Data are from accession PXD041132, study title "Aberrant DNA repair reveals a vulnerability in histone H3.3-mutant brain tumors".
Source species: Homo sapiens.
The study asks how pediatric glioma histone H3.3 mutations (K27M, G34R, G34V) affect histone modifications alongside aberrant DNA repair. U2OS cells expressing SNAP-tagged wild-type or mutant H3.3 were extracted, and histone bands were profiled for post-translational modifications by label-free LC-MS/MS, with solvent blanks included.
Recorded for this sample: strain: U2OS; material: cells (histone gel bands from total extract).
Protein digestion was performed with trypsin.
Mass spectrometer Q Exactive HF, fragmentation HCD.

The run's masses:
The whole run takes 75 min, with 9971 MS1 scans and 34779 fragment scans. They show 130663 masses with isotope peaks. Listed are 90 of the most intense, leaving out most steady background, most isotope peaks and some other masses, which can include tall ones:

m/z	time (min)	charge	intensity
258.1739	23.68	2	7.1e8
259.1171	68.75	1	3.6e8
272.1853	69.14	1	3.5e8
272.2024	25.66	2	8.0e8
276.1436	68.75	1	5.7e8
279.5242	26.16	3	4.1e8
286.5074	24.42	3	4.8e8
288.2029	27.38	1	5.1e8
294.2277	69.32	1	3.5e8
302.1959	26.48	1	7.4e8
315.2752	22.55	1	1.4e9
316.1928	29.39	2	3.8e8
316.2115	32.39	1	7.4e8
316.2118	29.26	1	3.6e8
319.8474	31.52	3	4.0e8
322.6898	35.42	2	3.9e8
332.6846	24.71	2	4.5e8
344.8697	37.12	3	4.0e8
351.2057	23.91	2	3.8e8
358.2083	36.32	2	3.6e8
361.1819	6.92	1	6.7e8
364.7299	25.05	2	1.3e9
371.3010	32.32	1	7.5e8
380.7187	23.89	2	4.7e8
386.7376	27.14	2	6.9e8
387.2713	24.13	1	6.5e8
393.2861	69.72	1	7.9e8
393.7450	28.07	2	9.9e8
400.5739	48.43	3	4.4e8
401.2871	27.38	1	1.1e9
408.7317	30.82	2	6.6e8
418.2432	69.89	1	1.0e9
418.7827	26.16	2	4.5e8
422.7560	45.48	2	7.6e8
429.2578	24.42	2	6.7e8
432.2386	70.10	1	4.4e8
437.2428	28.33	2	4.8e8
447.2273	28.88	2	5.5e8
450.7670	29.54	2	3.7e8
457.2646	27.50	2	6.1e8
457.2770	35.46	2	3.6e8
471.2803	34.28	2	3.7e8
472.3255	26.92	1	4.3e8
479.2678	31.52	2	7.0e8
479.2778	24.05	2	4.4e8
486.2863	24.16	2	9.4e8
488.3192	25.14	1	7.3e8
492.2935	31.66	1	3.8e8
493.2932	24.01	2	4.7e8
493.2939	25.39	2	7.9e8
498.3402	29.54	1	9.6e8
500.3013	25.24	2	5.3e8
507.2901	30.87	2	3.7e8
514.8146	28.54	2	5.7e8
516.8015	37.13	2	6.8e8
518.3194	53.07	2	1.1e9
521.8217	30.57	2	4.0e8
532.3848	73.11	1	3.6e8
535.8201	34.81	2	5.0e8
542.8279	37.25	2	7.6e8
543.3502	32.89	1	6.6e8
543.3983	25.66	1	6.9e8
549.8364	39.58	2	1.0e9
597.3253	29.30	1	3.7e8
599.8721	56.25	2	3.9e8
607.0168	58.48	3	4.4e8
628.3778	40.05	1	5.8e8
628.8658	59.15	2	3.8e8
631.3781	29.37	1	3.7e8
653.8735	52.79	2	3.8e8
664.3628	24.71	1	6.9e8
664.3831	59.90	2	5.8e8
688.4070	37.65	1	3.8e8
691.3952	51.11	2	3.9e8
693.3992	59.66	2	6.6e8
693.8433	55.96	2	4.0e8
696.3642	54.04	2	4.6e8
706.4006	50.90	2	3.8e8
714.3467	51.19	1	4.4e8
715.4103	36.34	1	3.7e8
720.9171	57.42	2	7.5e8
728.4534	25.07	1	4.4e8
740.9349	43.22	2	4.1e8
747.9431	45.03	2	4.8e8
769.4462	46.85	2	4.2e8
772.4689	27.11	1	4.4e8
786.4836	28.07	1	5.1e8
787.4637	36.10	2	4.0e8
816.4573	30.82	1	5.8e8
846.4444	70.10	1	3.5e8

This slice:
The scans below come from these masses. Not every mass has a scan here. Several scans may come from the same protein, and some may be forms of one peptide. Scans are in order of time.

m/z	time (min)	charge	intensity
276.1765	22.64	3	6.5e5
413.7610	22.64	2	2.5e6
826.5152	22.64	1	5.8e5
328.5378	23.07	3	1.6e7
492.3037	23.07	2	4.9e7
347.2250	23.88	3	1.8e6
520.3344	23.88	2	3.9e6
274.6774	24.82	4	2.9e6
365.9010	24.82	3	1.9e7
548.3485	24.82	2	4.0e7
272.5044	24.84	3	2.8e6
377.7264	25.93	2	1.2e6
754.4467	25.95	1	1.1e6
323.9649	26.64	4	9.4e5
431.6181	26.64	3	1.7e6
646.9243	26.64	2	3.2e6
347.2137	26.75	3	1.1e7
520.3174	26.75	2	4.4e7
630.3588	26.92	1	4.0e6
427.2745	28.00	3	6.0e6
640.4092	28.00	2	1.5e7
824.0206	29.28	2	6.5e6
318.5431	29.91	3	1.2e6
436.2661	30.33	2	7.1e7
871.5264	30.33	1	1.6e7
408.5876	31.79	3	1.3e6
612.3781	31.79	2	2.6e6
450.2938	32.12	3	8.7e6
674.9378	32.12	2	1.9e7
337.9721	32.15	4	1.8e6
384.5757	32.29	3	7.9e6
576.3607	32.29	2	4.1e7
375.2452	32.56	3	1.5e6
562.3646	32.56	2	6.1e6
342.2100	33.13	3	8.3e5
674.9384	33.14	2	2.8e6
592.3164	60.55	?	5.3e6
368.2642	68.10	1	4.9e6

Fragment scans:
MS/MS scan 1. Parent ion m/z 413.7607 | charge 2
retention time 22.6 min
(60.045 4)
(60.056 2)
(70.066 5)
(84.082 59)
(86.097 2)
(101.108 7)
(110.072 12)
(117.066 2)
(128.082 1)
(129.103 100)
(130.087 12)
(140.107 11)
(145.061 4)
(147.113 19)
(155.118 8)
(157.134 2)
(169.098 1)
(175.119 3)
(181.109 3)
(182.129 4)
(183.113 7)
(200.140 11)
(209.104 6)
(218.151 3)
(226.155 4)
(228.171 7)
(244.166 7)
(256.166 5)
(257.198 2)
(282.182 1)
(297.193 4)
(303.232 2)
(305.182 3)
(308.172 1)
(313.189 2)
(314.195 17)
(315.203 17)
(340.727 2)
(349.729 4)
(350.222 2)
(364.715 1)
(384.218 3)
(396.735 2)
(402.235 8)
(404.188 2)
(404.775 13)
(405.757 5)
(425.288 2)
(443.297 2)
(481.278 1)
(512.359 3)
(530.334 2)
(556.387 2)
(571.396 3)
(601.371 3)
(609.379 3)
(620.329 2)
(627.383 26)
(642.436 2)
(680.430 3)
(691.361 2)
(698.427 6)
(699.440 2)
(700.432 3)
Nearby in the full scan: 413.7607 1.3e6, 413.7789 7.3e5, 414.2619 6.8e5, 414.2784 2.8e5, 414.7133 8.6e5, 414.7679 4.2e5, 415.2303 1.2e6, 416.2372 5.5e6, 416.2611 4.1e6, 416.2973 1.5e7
Potential peptides:
1) KAPKSPAK, secure
Identified fragments: 60.05 is imm(S), 70.07 is imm(P), 84.08 is imm(K-NH3), 101.11 is a_1, 129.10 is y_1-H2O, 130.09 is y_1-NH3, 147.11 is y_1, 182.13 is b_2-H2O, 183.11 is b_2-NH3, 200.14 is b_2, 218.15 is y_2, 297.19 is b_3, 313.19 is PKS internal, 314.20 is y_6(2+), 315.20 is y_3, 402.24 is y_4, 425.29 is b_4, 481.28 is PKSPA internal, 530.33 is y_5, 609.38 is b_6, 627.38 is y_6, 698.43 is y_7
Probable second peptide in the scan: HAVSEGTK, charge 2, m/z 414.71; its peaks: 209.10 is b_2, 305.18 is y_3, 308.17 is b_3, 620.33 is y_6, 691.36 is y_7

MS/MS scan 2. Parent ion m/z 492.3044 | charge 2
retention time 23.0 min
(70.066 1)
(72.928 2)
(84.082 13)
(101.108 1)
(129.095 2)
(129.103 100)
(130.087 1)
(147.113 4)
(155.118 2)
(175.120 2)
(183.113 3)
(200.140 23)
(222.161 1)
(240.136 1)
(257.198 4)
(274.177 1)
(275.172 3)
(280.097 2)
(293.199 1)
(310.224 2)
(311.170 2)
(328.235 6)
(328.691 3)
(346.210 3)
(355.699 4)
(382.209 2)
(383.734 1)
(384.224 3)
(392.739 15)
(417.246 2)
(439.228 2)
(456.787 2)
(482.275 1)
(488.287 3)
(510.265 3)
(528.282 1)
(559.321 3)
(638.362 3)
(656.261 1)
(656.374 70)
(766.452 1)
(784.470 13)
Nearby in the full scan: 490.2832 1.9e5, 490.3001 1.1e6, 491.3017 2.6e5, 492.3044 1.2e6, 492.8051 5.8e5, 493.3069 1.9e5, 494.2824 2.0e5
Potential peptides:
1) AKKPAAAAGAK, secure
Identified fragments: 70.07 is imm(P), 84.08 is imm(K-NH3), 101.11 is imm(K), 129.10 is y_1-H2O, 130.09 is y_1-NH3, 147.11 is y_1, 183.11 is b_2-NH3, 200.14 is b_2, 240.14 is PAA internal, 257.20 is KK internal, 275.17 is y_3, 310.22 is b_3-H2O, 311.17 is PAAA internal, 328.24 is b_3, 328.69 is y_8(2+), 346.21 is y_4, 382.21 is PAAAA internal, 383.73 is b_9(2+), 384.22 is y_9-NH3(2+), 392.74 is y_9(2+), 417.25 is y_5, 456.79 is y_10(2+), 488.29 is y_6, 559.32 is y_7, 656.37 is y_8, 766.45 is b_9, 784.47 is y_9

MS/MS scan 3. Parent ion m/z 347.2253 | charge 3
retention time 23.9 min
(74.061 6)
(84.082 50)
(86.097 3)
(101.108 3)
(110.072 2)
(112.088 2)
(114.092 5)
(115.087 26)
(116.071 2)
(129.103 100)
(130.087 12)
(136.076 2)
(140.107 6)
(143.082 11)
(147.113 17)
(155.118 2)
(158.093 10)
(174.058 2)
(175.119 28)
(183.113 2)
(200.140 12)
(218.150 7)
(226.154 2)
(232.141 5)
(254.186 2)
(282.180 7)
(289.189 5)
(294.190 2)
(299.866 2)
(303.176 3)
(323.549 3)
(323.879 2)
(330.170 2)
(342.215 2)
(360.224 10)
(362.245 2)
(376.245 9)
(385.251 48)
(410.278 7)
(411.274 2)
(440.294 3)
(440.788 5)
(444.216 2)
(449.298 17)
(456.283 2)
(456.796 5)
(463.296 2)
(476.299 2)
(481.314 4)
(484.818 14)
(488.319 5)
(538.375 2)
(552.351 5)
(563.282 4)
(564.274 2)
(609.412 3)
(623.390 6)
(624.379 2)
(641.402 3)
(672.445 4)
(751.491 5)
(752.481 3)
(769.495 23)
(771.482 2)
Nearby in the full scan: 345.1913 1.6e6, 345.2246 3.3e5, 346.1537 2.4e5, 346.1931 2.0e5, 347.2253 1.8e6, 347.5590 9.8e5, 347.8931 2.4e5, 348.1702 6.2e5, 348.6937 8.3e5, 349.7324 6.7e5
Potential peptides:
1) AAKPK(+56.03)KAAAK, probable
Identified fragments: 74.06 is y_1(2+), 84.08 is imm(K-NH3), 101.11 is imm(K), 115.09 is a_2, 129.10 is y_1-H2O, 130.09 is y_1-NH3, 143.08 is b_2, 147.11 is y_1, 200.14 is y_2-H2O, 218.15 is y_2, 226.15 is KP internal, 254.19 is PK(+56.03)-CO internal, 282.18 is PK(+56.03) internal, 289.19 is y_3, 299.87 is y_8(3+), 323.55 is y_9(3+), 342.22 is y_4-H2O, 360.22 is y_4, 376.25 is b_7(2+), 385.25 is y_7(2+), 410.28 is KPK(+56.03) internal, 440.79 is y_8-NH3(2+), 449.30 is y_8(2+), 476.30 is y_9-NH3(2+), 481.31 is AKPK(+56.03) internal, 484.82 is y_9(2+), 488.32 is y_5, 538.38 is KPK(+56.03)K internal, 552.35 is b_5, 623.39 is PK(+56.03)KAAA internal, 672.45 is y_6, 751.49 is b_7, 769.50 is y_7

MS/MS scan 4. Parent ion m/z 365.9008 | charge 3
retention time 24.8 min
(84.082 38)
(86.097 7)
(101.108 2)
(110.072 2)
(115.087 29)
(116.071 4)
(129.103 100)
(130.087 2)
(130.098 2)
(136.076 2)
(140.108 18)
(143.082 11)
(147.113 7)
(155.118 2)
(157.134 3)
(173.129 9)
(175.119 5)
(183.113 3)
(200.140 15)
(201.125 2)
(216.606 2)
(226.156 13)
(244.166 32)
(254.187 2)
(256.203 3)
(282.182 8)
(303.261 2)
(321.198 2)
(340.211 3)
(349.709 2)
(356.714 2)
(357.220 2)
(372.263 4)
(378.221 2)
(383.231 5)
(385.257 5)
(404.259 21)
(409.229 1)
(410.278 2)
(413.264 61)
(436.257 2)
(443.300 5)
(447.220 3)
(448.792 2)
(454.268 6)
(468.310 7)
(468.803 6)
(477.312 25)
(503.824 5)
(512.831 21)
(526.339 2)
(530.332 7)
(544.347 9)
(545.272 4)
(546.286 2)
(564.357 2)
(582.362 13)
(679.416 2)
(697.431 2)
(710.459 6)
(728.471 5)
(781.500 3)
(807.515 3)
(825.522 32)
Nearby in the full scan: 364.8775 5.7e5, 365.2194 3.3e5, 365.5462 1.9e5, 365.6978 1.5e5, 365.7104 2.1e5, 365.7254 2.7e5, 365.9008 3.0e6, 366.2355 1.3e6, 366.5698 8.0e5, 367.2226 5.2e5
Potential peptides:
1) AAKPK(+56.03)TAKPK, probable
Identified fragments: 84.08 is imm(K-NH3), 101.11 is imm(K), 115.09 is a_2, 129.10 is y_1-H2O, 130.09 is y_1-NH3, 143.08 is b_2, 147.11 is y_1, 200.14 is AK internal, 226.16 is y_2-H2O, 244.17 is y_2, 254.19 is PK(+56.03)-CO internal, 282.18 is PK(+56.03) internal, 372.26 is y_3, 383.23 is PK(+56.03)T internal, 404.26 is y_7-H2O(2+), 410.28 is KPK(+56.03) internal, 413.26 is y_7(2+), 443.30 is y_4, 454.27 is PK(+56.03)TA internal, 468.31 is y_8-H2O(2+), 468.80 is y_8-NH3(2+), 477.31 is y_8(2+), 503.82 is y_9-H2O(2+), 512.83 is y_9(2+), 526.34 is y_5-H2O, 544.35 is y_5, 582.36 is PK(+56.03)TAK internal, 679.42 is PK(+56.03)TAKP internal, 710.46 is y_6-H2O, 728.47 is y_6, 807.52 is y_7-H2O, 825.52 is y_7

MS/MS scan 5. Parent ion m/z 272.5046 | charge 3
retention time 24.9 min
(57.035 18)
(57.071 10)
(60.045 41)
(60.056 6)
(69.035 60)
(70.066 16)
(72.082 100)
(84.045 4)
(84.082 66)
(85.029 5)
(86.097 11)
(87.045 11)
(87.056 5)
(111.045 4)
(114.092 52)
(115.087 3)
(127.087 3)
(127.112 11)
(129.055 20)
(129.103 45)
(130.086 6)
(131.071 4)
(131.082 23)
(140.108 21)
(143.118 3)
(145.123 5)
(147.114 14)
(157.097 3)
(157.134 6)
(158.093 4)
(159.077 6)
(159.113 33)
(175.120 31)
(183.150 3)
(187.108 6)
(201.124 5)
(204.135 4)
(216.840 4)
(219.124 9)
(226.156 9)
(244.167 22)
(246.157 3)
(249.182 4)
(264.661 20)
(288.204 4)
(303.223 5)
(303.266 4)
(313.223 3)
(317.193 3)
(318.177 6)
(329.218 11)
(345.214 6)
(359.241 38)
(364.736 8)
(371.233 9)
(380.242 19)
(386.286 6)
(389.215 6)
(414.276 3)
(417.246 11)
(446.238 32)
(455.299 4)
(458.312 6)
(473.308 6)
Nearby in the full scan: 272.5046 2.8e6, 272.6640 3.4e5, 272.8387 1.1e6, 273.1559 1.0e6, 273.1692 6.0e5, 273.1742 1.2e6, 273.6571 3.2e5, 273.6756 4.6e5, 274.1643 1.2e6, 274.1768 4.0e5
Potential peptides:
1) SAK(+56.03)KTPK, favoured
Identified fragments: 60.05 is a_1, 70.07 is imm(P), 84.08 is imm(K-NH3), 129.10 is y_1-H2O, 130.09 is y_1-NH3, 131.08 is a_2, 147.11 is y_1, 159.08 is b_2, 226.16 is y_2-H2O, 244.17 is y_2, 329.22 is y_5(2+), 345.21 is y_3, 364.74 is y_6(2+), 455.30 is y_4-H2O, 473.31 is y_4

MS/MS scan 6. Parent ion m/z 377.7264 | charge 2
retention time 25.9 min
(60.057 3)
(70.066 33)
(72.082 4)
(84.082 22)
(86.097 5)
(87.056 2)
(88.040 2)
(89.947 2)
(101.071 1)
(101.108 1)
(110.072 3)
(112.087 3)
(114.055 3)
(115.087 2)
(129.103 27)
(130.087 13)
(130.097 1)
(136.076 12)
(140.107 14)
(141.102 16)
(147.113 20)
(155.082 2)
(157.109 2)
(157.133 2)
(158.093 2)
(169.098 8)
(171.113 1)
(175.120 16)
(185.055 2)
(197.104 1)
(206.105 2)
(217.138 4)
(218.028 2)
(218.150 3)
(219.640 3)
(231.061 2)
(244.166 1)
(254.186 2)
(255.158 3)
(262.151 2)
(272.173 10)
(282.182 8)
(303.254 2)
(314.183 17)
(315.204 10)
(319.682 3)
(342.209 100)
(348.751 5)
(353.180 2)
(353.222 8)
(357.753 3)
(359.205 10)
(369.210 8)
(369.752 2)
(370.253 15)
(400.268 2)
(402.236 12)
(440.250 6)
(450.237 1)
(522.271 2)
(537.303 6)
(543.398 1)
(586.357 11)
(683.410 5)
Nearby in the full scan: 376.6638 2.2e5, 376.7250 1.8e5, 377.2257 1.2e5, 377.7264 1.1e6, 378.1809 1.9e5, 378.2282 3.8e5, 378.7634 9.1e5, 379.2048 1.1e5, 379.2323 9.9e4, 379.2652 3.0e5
Against scan 1, the neutral mass is about 72.07 Da lighter. Shared peaks include scan 1's y_1, y_2, y_3 and y_4. Moved by the same mass: scan 1's b_4 to 353.22 (b_3 here), b_6 to 537.30 (b_5 here).
Potential peptides:
1) APK(+56.03)SPAK, probable
Identified fragments: 70.07 is imm(P), 84.08 is imm(K-NH3), 101.11 is imm(K), 129.10 is y_1-H2O, 130.09 is y_1-NH3, 141.10 is a_2, 147.11 is y_1, 169.10 is b_2, 218.15 is y_2, 254.19 is PK(+56.03)-CO internal, 282.18 is PK(+56.03) internal, 315.20 is y_3, 342.21 is y_6(2+), 353.22 is b_3, 369.21 is precursor-NH3(2+), 402.24 is y_4, 440.25 is b_4, 537.30 is b_5, 586.36 is y_5, 683.41 is y_6

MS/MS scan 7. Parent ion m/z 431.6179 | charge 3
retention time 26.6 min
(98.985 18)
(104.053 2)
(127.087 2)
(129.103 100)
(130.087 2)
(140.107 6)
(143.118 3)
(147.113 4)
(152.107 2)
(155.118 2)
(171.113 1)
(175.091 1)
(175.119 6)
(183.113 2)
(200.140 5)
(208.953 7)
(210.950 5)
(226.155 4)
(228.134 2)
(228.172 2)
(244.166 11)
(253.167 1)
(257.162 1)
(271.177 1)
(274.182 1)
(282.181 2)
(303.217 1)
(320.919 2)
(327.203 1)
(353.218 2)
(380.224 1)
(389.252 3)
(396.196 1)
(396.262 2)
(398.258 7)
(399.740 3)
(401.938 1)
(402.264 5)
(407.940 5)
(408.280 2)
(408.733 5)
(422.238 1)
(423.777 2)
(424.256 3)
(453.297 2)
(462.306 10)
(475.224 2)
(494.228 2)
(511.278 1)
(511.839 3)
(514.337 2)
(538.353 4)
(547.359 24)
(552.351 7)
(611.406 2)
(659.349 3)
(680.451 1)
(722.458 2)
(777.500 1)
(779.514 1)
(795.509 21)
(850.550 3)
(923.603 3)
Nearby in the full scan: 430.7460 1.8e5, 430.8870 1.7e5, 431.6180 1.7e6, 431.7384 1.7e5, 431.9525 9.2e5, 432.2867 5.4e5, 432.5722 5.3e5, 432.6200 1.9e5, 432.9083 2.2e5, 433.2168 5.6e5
Potential peptides:
1) AKAVKPK(+56.03)AAKPK, probable
Identified fragments: 127.09 is b_3-H2O(2+), 129.10 is y_1-H2O, 130.09 is y_1-NH3, 147.11 is y_1, 183.11 is b_2-NH3, 200.14 is b_2, 226.16 is y_2-H2O, 244.17 is y_2, 253.17 is b_3-H2O, 271.18 is b_3, 327.20 is K(+56.03)AA internal, 353.22 is b_4-NH3, 396.26 is AVKP internal, 398.26 is y_7(2+), 407.94 is y_11(3+), 424.26 is PK(+56.03)AA internal, 462.31 is y_8(2+), 511.84 is y_9(2+), 514.34 is y_5, 547.36 is y_10(2+), 552.35 is PK(+56.03)AAK internal, 611.41 is y_11(2+), 779.51 is b_7, 795.51 is y_7, 850.55 is b_8, 923.60 is y_8

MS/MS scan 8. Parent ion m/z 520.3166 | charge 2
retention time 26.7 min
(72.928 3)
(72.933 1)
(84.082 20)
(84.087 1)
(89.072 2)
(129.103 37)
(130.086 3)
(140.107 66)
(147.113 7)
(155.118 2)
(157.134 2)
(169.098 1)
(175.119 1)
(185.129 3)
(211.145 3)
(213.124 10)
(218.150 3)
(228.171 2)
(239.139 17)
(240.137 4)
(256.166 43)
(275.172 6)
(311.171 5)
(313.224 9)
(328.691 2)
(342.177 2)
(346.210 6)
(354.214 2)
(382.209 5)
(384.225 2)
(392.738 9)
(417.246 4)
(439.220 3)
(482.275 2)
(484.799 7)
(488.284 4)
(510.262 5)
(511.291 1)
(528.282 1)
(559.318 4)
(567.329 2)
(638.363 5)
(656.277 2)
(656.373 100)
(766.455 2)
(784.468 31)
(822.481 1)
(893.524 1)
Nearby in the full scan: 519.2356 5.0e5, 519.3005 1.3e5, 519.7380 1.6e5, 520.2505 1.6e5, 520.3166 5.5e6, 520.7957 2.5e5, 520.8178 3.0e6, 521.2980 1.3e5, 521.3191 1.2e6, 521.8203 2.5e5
Relative to scan 2, this peptide measures about 56.02 Da heavier. The peaks in common include scan 2's y_4, y_5, y_6, y_7, y_8, y_8(2+), y_9 and y_9(2+). Shifted by that mass, divided by the ion's charge: that scan's b_2 to 256.17, b_9 to 822.48, y_10(2+) to 484.80.
Potential peptides:
1) AK(+56.03)KPAAAAGAK, probable
Identified fragments: 84.08 is imm(K-NH3), 129.10 is y_1-H2O, 130.09 is y_1-NH3, 147.11 is y_1, 169.10 is PA internal, 218.15 is y_2, 228.17 is a_2, 239.14 is b_2-NH3, 240.14 is PAA internal, 256.17 is b_2, 275.17 is y_3, 311.17 is PAAA internal, 313.22 is K(+56.03)K internal, 328.69 is y_8(2+), 346.21 is y_4, 382.21 is PAAAA internal, 384.23 is y_9-NH3(2+), 392.74 is y_9(2+), 417.25 is y_5, 484.80 is y_10(2+), 488.28 is y_6, 559.32 is y_7, 656.37 is y_8, 784.47 is y_9, 822.48 is b_9, 893.52 is b_10

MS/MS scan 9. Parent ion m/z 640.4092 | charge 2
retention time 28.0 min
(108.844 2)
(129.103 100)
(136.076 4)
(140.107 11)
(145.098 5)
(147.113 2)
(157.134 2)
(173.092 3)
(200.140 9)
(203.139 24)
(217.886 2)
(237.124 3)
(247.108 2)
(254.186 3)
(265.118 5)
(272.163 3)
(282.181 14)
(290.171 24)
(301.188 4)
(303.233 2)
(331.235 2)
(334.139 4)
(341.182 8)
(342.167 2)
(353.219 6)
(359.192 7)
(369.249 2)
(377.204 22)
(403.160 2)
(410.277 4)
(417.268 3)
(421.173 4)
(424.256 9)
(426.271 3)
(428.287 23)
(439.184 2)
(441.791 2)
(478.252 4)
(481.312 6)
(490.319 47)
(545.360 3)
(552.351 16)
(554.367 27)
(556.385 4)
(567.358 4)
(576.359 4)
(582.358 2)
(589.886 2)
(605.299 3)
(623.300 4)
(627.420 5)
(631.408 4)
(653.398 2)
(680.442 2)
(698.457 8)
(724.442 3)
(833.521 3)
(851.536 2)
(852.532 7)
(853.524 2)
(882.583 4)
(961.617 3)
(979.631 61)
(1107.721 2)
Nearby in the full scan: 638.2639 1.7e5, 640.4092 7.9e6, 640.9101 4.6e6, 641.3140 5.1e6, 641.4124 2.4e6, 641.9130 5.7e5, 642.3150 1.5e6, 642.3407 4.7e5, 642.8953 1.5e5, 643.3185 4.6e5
Potential peptides:
1) TAKPK(+56.03)AAKPK(+56.03)K, probable
Identified fragments: 129.10 is y_1-H2O, 145.10 is a_2, 147.11 is y_1, 173.09 is b_2, 301.19 is b_3, 331.24 is y_2, 353.22 is PK(+56.03)A internal, 410.28 is y_3-H2O, 424.26 is PK(+56.03)AA internal, 428.29 is y_3, 441.79 is y_7(2+), 481.31 is AKPK(+56.03) internal, 490.32 is y_8(2+), 552.35 is PK(+56.03)AAK internal, 554.37 is y_9(2+), 556.39 is y_4, 567.36 is b_10(2+), 582.36 is b_5, 589.89 is y_10(2+), 627.42 is y_5, 631.41 is precursor-H2O(2+), 653.40 is b_6, 698.46 is y_6, 724.44 is b_7, 852.53 is b_8, 882.58 is y_7, 979.63 is y_8, 1107.72 is y_9

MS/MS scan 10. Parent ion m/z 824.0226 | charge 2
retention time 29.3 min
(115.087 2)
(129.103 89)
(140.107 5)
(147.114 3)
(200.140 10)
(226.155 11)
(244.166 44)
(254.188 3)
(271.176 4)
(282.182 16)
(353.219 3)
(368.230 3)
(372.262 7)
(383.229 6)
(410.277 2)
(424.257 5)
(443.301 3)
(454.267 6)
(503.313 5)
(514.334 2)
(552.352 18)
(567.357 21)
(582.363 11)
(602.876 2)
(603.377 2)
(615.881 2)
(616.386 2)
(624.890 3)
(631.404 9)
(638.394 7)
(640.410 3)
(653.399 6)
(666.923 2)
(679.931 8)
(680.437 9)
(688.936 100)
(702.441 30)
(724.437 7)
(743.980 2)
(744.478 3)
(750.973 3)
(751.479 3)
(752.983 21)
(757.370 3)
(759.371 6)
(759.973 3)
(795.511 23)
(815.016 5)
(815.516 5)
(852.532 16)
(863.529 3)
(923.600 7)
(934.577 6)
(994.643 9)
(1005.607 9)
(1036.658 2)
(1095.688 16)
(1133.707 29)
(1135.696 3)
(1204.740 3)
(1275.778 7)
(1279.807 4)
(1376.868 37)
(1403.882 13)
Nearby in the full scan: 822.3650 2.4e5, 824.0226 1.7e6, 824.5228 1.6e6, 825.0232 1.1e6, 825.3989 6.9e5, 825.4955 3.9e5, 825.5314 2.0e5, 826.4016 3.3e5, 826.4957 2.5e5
Potential peptides: no confident match

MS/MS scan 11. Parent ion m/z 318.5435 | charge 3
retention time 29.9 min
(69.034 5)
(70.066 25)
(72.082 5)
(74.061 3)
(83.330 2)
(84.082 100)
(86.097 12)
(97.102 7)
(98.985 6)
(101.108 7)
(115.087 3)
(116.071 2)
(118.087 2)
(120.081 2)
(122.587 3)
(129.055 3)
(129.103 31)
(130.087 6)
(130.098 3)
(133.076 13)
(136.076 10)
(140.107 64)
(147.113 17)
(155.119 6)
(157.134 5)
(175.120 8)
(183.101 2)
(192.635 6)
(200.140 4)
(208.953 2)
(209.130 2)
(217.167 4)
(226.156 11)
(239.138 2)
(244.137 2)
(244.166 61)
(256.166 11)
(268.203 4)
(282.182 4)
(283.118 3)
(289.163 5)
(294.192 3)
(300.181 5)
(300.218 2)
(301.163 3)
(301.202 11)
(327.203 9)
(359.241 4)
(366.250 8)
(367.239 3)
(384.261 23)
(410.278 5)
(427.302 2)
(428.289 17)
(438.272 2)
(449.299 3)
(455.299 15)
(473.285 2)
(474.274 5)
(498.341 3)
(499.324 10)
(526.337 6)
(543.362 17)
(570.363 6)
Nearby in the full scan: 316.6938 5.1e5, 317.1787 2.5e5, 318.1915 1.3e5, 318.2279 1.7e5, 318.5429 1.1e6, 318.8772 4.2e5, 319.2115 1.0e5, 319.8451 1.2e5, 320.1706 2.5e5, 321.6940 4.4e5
Potential peptides:
1) KAK(+56.03)AAK(+56.03)PK, uncertain
2) K(+56.03)AKAAK(+56.03)PK, outside chance
3) (+56.03)-KAKAAK(+56.03)PK, outside chance
Identified fragments (top candidate): 70.07 is imm(P), 74.06 is y_1(2+), 84.08 is imm(K-NH3), 101.11 is a_1, 122.59 is y_2(2+), 129.10 is y_1-H2O, 130.09 is y_1-NH3, 147.11 is y_1, 192.64 is b_3(2+), 200.14 is b_2, 226.16 is y_2-H2O, 244.17 is y_2, 327.20 is AK(+56.03)A internal, 366.25 is b_3-H2O, 367.24 is b_3-NH3, 384.26 is b_3, 410.28 is y_3-H2O, 427.30 is a_4, 428.29 is y_3, 438.27 is b_4-NH3, 455.30 is b_4, 498.34 is a_5, 499.32 is y_4, 526.34 is b_5, 570.36 is y_5

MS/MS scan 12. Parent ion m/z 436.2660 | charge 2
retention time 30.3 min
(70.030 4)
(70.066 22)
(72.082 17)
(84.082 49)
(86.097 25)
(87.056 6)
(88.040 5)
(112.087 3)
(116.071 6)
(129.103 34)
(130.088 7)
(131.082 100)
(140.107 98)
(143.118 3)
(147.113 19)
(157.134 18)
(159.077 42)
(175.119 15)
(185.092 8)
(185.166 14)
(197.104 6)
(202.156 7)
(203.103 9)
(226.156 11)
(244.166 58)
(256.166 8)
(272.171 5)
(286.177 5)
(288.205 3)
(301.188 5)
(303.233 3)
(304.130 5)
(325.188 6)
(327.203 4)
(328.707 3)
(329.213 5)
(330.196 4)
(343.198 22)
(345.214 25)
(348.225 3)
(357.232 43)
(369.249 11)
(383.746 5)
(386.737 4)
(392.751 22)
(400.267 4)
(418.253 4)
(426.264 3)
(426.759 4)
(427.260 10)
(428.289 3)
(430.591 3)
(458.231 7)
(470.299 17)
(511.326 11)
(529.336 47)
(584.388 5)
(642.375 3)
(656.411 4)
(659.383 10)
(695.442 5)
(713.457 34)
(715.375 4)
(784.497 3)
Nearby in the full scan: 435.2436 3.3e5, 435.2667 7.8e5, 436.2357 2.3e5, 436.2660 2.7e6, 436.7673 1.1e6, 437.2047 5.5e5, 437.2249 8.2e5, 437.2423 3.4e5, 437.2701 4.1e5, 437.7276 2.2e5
Potential peptides:
1) SAK(+56.03)K(+56.03)TPK, probable
Identified fragments: 70.07 is imm(P), 84.08 is imm(K-NH3), 129.10 is y_1-H2O, 130.09 is y_1-NH3, 131.08 is a_2, 147.11 is y_1, 159.08 is b_2, 226.16 is y_2-H2O, 244.17 is y_2, 256.17 is y_4-H2O(2+), 286.18 is K(+56.03)T internal, 325.19 is b_3-H2O, 327.20 is y_3-H2O, 343.20 is b_3, 345.21 is y_3, 348.23 is y_5-H2O(2+), 357.23 is y_5(2+), 369.25 is K(+56.03)K(+56.03) internal, 383.75 is y_6-H2O(2+), 392.75 is y_6(2+), 427.26 is precursor-H2O(2+), 470.30 is K(+56.03)K(+56.03)T internal, 511.33 is y_4-H2O, 529.34 is y_4, 695.44 is y_5-H2O, 713.46 is y_5, 784.50 is y_6

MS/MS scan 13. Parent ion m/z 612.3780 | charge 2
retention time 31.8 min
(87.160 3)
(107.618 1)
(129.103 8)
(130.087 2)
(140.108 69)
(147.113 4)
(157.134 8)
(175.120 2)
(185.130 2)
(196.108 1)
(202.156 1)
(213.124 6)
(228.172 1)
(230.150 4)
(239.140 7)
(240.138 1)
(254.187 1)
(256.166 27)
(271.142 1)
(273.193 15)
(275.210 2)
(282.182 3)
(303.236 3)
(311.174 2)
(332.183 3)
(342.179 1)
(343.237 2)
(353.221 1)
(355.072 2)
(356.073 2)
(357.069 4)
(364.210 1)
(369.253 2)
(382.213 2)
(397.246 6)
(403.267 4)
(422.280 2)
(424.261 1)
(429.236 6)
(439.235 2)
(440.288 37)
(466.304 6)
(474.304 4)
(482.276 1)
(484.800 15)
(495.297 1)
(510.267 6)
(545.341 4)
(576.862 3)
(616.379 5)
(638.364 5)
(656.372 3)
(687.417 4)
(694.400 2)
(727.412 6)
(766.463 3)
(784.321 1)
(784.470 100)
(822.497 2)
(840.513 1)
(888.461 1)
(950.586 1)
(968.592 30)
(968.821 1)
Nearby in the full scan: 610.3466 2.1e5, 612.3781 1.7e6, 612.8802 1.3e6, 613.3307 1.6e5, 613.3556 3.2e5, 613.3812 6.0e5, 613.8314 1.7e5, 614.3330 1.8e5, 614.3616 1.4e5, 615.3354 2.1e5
Against scan 8, the neutral mass is about 184.12 Da heavier. Shared peaks include that scan's b_2 and y_1. Moved by the same mass, divided by the ion's charge: scan 8's y_9 to 968.59 (y_10 here), y_9(2+) to 484.80 (y_10(2+) here), y_10(2+) to 576.86 (y_11(2+) here).
Potential peptides:
1) AK(+56.03)K(+56.03)PAAAAGAKK, probable
Identified fragments: 129.10 is y_1-H2O, 130.09 is y_1-NH3, 147.11 is y_1, 228.17 is a_2, 239.14 is b_2-NH3, 254.19 is K(+56.03)P-CO internal, 256.17 is b_2, 271.14 is AAAG internal, 275.21 is y_2, 282.18 is K(+56.03)P internal, 311.17 is PAAA internal, 353.22 is K(+56.03)PA internal, 369.25 is K(+56.03)K(+56.03) internal, 382.21 is PAAAA internal, 403.27 is y_4, 422.28 is b_3-H2O, 439.24 is PAAAAG internal, 440.29 is b_3, 466.30 is K(+56.03)K(+56.03)P internal, 474.30 is y_5, 484.80 is y_10(2+), 545.34 is y_6, 576.86 is y_11(2+), 616.38 is y_7, 687.42 is y_8, 784.47 is y_9, 968.59 is y_10

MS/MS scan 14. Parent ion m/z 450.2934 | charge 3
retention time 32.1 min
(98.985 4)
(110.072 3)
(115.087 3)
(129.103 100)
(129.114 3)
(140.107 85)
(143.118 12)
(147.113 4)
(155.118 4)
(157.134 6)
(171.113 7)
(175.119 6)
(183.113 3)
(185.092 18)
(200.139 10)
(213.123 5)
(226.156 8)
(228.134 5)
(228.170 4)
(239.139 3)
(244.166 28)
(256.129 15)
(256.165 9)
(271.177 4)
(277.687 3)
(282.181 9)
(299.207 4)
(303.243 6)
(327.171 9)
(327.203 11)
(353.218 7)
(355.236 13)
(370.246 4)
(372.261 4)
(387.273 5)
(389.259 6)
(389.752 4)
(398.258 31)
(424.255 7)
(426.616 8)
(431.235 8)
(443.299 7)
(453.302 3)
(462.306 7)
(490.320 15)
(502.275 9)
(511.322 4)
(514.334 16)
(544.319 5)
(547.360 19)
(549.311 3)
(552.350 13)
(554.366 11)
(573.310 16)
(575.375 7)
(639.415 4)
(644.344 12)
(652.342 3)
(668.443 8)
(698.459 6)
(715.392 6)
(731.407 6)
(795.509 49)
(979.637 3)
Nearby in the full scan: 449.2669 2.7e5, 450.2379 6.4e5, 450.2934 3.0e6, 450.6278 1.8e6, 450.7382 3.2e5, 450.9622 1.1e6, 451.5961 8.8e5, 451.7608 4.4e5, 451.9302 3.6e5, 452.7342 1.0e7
Compared with scan 7, this peptide measures about 56.03 Da heavier. The peaks in common include scan 7's b_2, b_3, y_1, y_2, y_5, y_7 and y_7(2+). Shifted by that mass, divided by the ion's charge: scan 7's y_8 to 979.64, y_8(2+) to 490.32, y_10(2+) to 575.38, y_11(2+) to 639.42, y_11(3+) to 426.62.
Potential peptides:
1) AKAVK(+56.03)PK(+56.03)AAKPK, probable
Identified fragments: 129.10 is y_1-H2O, 147.11 is y_1, 183.11 is b_2-NH3, 200.14 is b_2, 226.16 is y_2-H2O, 244.17 is y_2, 271.18 is b_3, 277.69 is b_5(2+), 299.21 is KAV internal, 327.20 is K(+56.03)AA internal, 353.22 is b_4-NH3, 355.24 is y_3-NH3, 370.25 is b_4, 372.26 is y_3, 398.26 is y_7(2+), 424.26 is PK(+56.03)AA internal, 426.62 is y_11(3+), 443.30 is y_4, 490.32 is y_8(2+), 514.33 is y_5, 552.35 is PK(+56.03)AAK internal, 554.37 is b_5, 575.38 is y_10(2+), 639.42 is y_11(2+), 698.46 is y_6, 795.51 is y_7, 979.64 is y_8

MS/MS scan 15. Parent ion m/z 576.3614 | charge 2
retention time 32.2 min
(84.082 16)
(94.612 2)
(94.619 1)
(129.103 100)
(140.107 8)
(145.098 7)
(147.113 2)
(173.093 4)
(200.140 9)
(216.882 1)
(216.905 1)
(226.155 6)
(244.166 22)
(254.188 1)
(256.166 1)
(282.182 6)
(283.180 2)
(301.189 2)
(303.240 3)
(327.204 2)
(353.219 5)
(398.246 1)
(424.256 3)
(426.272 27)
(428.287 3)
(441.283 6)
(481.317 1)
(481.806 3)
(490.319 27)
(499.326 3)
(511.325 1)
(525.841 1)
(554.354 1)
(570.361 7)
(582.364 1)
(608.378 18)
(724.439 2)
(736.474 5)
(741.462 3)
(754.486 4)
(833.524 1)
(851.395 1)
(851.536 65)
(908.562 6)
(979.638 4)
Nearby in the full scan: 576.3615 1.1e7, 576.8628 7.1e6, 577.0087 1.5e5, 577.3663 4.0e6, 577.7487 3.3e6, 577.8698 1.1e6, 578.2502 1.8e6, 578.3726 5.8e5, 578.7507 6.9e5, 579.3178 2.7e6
Relative to scan 9, this peptide measures about 128.10 Da lighter. The peaks in common include scan 9's b_2, b_3, b_5, b_7 and y_1. Moved by the same mass: scan 9's y_4 to 428.29 (y_3 here), y_5 to 499.33 (y_4 here), y_6 to 570.36 (y_5 here), y_7 to 754.49 (y_6 here), y_8 to 851.54 (y_7 here).
Potential peptides:
1) TAKPK(+56.03)AAK(+56.03)PK, probable
Identified fragments: 84.08 is imm(K-NH3), 129.10 is y_1-H2O, 145.10 is a_2, 147.11 is y_1, 173.09 is b_2, 200.14 is AK internal, 226.16 is y_2-H2O, 244.17 is y_2, 254.19 is PK(+56.03)-CO internal, 256.17 is K(+56.03)A internal, 282.18 is PK(+56.03) internal, 283.18 is b_3-H2O, 301.19 is b_3, 327.20 is b_6(2+), 353.22 is PK(+56.03)A internal, 398.25 is b_4, 424.26 is PK(+56.03)AA internal, 426.27 is y_7(2+), 428.29 is y_3, 481.32 is y_4-H2O, 481.81 is y_8-NH3(2+), 490.32 is y_8(2+), 499.33 is y_4, 511.33 is K(+56.03)AAK(+56.03) internal, 525.84 is y_9(2+), 570.36 is y_5, 582.36 is b_5, 608.38 is PK(+56.03)AAK(+56.03) internal, 724.44 is b_7, 754.49 is y_6, 851.54 is y_7, 908.56 is b_8, 979.64 is y_8

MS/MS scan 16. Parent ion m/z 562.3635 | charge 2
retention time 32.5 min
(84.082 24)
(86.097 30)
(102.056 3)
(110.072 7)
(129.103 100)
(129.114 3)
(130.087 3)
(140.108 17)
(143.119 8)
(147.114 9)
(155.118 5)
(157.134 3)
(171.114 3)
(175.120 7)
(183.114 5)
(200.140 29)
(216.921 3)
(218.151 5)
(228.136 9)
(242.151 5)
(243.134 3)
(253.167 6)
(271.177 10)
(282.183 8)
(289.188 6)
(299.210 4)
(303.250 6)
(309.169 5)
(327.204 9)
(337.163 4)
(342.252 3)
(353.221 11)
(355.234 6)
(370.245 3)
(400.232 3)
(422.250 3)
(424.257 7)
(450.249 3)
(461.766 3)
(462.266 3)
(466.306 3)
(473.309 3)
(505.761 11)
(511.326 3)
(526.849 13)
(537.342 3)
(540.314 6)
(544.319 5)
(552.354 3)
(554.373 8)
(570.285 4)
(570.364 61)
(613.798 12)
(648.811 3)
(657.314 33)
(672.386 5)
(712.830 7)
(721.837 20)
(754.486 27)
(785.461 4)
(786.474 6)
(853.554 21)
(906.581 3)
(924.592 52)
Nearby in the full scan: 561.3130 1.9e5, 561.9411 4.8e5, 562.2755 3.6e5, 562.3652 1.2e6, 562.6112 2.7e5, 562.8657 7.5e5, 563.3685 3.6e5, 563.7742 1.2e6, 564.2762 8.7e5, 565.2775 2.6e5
Against scan 7, this peptide measures about 169.12 Da lighter. Shared peaks include that scan's b_2, b_3 and y_1. Shifted by that mass, divided by the ion's charge: scan 7's y_8 to 754.49 (y_6 here), y_11(2+) to 526.85 (y_9(2+) here).
Potential peptides:
1) AKAVK(+56.03)PK(+56.03)AAK, probable
Identified fragments: 84.08 is imm(K-NH3), 129.10 is y_1-H2O, 130.09 is y_1-NH3, 143.12 is AV-CO internal, 147.11 is y_1, 171.11 is AV internal, 183.11 is b_2-NH3, 200.14 is b_2, 218.15 is y_2, 253.17 is b_3-H2O, 271.18 is b_3, 282.18 is K(+56.03)P internal, 289.19 is y_3, 299.21 is KAV internal, 327.20 is K(+56.03)AA internal, 342.25 is a_4, 353.22 is b_4-NH3, 355.23 is AVK(+56.03) internal, 370.25 is b_4, 424.26 is PK(+56.03)AA internal, 466.31 is K(+56.03)PK(+56.03) internal, 473.31 is y_4, 526.85 is y_9(2+), 537.34 is b_5-NH3, 554.37 is b_5, 570.36 is y_5, 754.49 is y_6, 853.55 is y_7, 906.58 is b_8, 924.59 is y_8

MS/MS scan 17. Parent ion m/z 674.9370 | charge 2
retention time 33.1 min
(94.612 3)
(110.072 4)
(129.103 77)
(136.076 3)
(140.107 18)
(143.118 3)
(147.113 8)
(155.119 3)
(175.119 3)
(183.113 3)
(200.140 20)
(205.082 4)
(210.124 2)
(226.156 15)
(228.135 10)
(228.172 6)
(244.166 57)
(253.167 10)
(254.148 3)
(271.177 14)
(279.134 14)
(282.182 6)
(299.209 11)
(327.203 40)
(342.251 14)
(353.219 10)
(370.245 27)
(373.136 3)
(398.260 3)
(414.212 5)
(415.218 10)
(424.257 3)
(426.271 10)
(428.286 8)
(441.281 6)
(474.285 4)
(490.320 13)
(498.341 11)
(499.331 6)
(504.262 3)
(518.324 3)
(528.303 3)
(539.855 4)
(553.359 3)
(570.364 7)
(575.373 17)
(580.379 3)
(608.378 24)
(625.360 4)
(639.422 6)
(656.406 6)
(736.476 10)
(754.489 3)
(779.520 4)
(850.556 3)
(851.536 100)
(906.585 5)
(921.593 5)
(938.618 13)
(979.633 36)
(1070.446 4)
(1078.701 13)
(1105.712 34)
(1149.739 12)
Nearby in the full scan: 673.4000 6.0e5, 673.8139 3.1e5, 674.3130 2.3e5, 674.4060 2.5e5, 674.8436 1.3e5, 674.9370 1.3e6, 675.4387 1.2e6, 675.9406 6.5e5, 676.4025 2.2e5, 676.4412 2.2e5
Same neutral mass as scan 14, in a different charge state. A modification may sit on another residue here, which would move the fragments between the two sites. Recurring here: scan 14's b_3, b_4, y_1, y_2, y_8, y_8(2+), y_10(2+) and y_11(2+).
Potential peptides:
1) AKAVKPK(+56.03)AAK(+56.03)PK, probable
Identified fragments: 129.10 is y_1-H2O, 147.11 is y_1, 183.11 is b_2-NH3, 200.14 is b_2, 226.16 is y_2-H2O, 228.17 is VK internal, 244.17 is y_2, 253.17 is b_3-H2O, 254.15 is b_3-NH3, 271.18 is b_3, 282.18 is PK(+56.03) internal, 299.21 is KAV internal, 327.20 is K(+56.03)AA internal, 342.25 is a_4, 353.22 is b_4-NH3, 370.25 is b_4, 424.26 is PK(+56.03)AA internal, 426.27 is y_7(2+), 428.29 is y_3, 490.32 is y_8(2+), 498.34 is b_5, 499.33 is y_4, 539.86 is y_9(2+), 553.36 is b_10(2+), 570.36 is y_5, 575.37 is y_10(2+), 608.38 is PK(+56.03)AAK(+56.03) internal, 639.42 is y_11(2+), 754.49 is y_6, 779.52 is b_7, 850.56 is b_8, 851.54 is y_7, 921.59 is b_9, 979.63 is y_8, 1078.70 is y_9, 1105.71 is b_10, 1149.74 is y_10

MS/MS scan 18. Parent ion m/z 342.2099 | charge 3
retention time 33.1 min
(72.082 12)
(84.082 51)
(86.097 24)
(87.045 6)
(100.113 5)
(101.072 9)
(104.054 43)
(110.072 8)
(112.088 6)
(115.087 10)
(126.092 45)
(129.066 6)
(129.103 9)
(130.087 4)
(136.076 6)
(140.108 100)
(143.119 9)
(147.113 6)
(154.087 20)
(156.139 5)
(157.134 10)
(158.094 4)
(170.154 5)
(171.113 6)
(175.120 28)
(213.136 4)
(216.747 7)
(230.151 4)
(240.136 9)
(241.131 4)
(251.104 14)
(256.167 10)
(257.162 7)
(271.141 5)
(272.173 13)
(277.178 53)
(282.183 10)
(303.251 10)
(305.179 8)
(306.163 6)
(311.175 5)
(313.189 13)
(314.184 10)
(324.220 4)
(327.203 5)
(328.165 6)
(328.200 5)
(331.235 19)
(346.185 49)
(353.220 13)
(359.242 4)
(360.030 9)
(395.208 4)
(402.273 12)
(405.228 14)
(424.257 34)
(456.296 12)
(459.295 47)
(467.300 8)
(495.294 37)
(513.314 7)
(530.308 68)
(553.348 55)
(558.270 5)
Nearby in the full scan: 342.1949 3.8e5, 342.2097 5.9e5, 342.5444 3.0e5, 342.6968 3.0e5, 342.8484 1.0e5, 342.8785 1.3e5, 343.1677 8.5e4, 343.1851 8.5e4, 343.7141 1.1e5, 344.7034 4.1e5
Potential peptides:
1) K(+56.03)PAAAAGAK(+56.03)K, favoured
2) (+56.03)-KPAAAAGAK(+56.03)K, outside chance
Identified fragments (top candidate): 84.08 is imm(K-NH3), 129.10 is y_1-H2O, 130.09 is y_1-NH3, 147.11 is y_1, 157.13 is a_1, 230.15 is y_4(2+), 282.18 is b_2, 331.24 is y_2, 353.22 is b_3, 402.27 is y_3, 424.26 is b_4, 459.30 is y_4, 467.30 is a_5, 495.29 is b_5

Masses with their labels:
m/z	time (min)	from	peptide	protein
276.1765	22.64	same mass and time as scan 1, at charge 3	KAPKSPAK	H1-4
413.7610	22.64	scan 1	KAPKSPAK	H1-4
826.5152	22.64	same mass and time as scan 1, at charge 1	KAPKSPAK	H1-4
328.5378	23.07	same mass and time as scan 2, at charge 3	AKKPAAAAGAK	H1-4
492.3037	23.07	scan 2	AKKPAAAAGAK	H1-4
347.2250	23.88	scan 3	AAKPK(+56.03)KAAAK	H1-4
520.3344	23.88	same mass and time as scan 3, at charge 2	AAKPK(+56.03)KAAAK	H1-4
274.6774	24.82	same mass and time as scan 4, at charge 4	AAKPK(+56.03)TAKPK	H1-4
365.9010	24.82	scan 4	AAKPK(+56.03)TAKPK	H1-4
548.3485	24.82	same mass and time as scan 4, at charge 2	AAKPK(+56.03)TAKPK	H1-4
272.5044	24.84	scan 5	SAK(+56.03)KTPK (uncertain)	H1-4 (or a close relative), if the peptide is right
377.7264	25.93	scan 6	APK(+56.03)SPAK	H1-4
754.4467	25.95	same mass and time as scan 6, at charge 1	APK(+56.03)SPAK	H1-4
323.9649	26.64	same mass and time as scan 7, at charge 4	AKAVKPK(+56.03)AAKPK	H1-4 (or a close relative)
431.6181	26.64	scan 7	AKAVKPK(+56.03)AAKPK	H1-4 (or a close relative)
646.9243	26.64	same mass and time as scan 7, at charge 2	AKAVKPK(+56.03)AAKPK	H1-4 (or a close relative)
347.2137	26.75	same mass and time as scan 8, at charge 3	AK(+56.03)KPAAAAGAK	H1-4
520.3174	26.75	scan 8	AK(+56.03)KPAAAAGAK	H1-4
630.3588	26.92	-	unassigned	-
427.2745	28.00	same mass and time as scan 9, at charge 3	TAKPK(+56.03)AAKPK(+56.03)K	H1-4
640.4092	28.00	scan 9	TAKPK(+56.03)AAKPK(+56.03)K	H1-4
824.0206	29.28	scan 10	unassigned	-
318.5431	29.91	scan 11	KAK(+56.03)AAK(+56.03)PK (site uncertain)	H1-4
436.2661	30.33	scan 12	SAK(+56.03)K(+56.03)TPK	H1-4 (or a close relative)
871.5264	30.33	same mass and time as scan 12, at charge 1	SAK(+56.03)K(+56.03)TPK	H1-4 (or a close relative)
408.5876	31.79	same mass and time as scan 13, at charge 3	AK(+56.03)K(+56.03)PAAAAGAKK	H1-4
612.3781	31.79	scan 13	AK(+56.03)K(+56.03)PAAAAGAKK	H1-4
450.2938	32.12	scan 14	AKAVK(+56.03)PK(+56.03)AAKPK	H1-4 (or a close relative)
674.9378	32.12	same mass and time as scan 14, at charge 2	AKAVK(+56.03)PK(+56.03)AAKPK	H1-4 (or a close relative)
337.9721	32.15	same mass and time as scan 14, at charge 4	AKAVK(+56.03)PK(+56.03)AAKPK	H1-4 (or a close relative)
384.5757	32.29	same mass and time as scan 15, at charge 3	TAKPK(+56.03)AAK(+56.03)PK	H1-4
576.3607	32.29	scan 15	TAKPK(+56.03)AAK(+56.03)PK	H1-4
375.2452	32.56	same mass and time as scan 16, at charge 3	AKAVK(+56.03)PK(+56.03)AAK	H1-4 (or a close relative)
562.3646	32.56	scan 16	AKAVK(+56.03)PK(+56.03)AAK	H1-4 (or a close relative)
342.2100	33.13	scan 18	K(+56.03)PAAAAGAK(+56.03)K (site uncertain)	H1-4
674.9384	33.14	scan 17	AKAVKPK(+56.03)AAK(+56.03)PK	H1-4 (or a close relative)
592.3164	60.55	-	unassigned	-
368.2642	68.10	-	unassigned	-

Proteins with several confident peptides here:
- Scans 1, 2, 3, 4, 6, 7, 8, 9, 11, 12, 13, 14, 15, 16, 17 and 18: 13 peptides of Histone H1.4 (H1-4, P10412). These scans cover residues 150-156, 158-169 and 175-217 of its 219 residues. 3 of the peptides could also come from a close relative. Scan 5 may belong here too.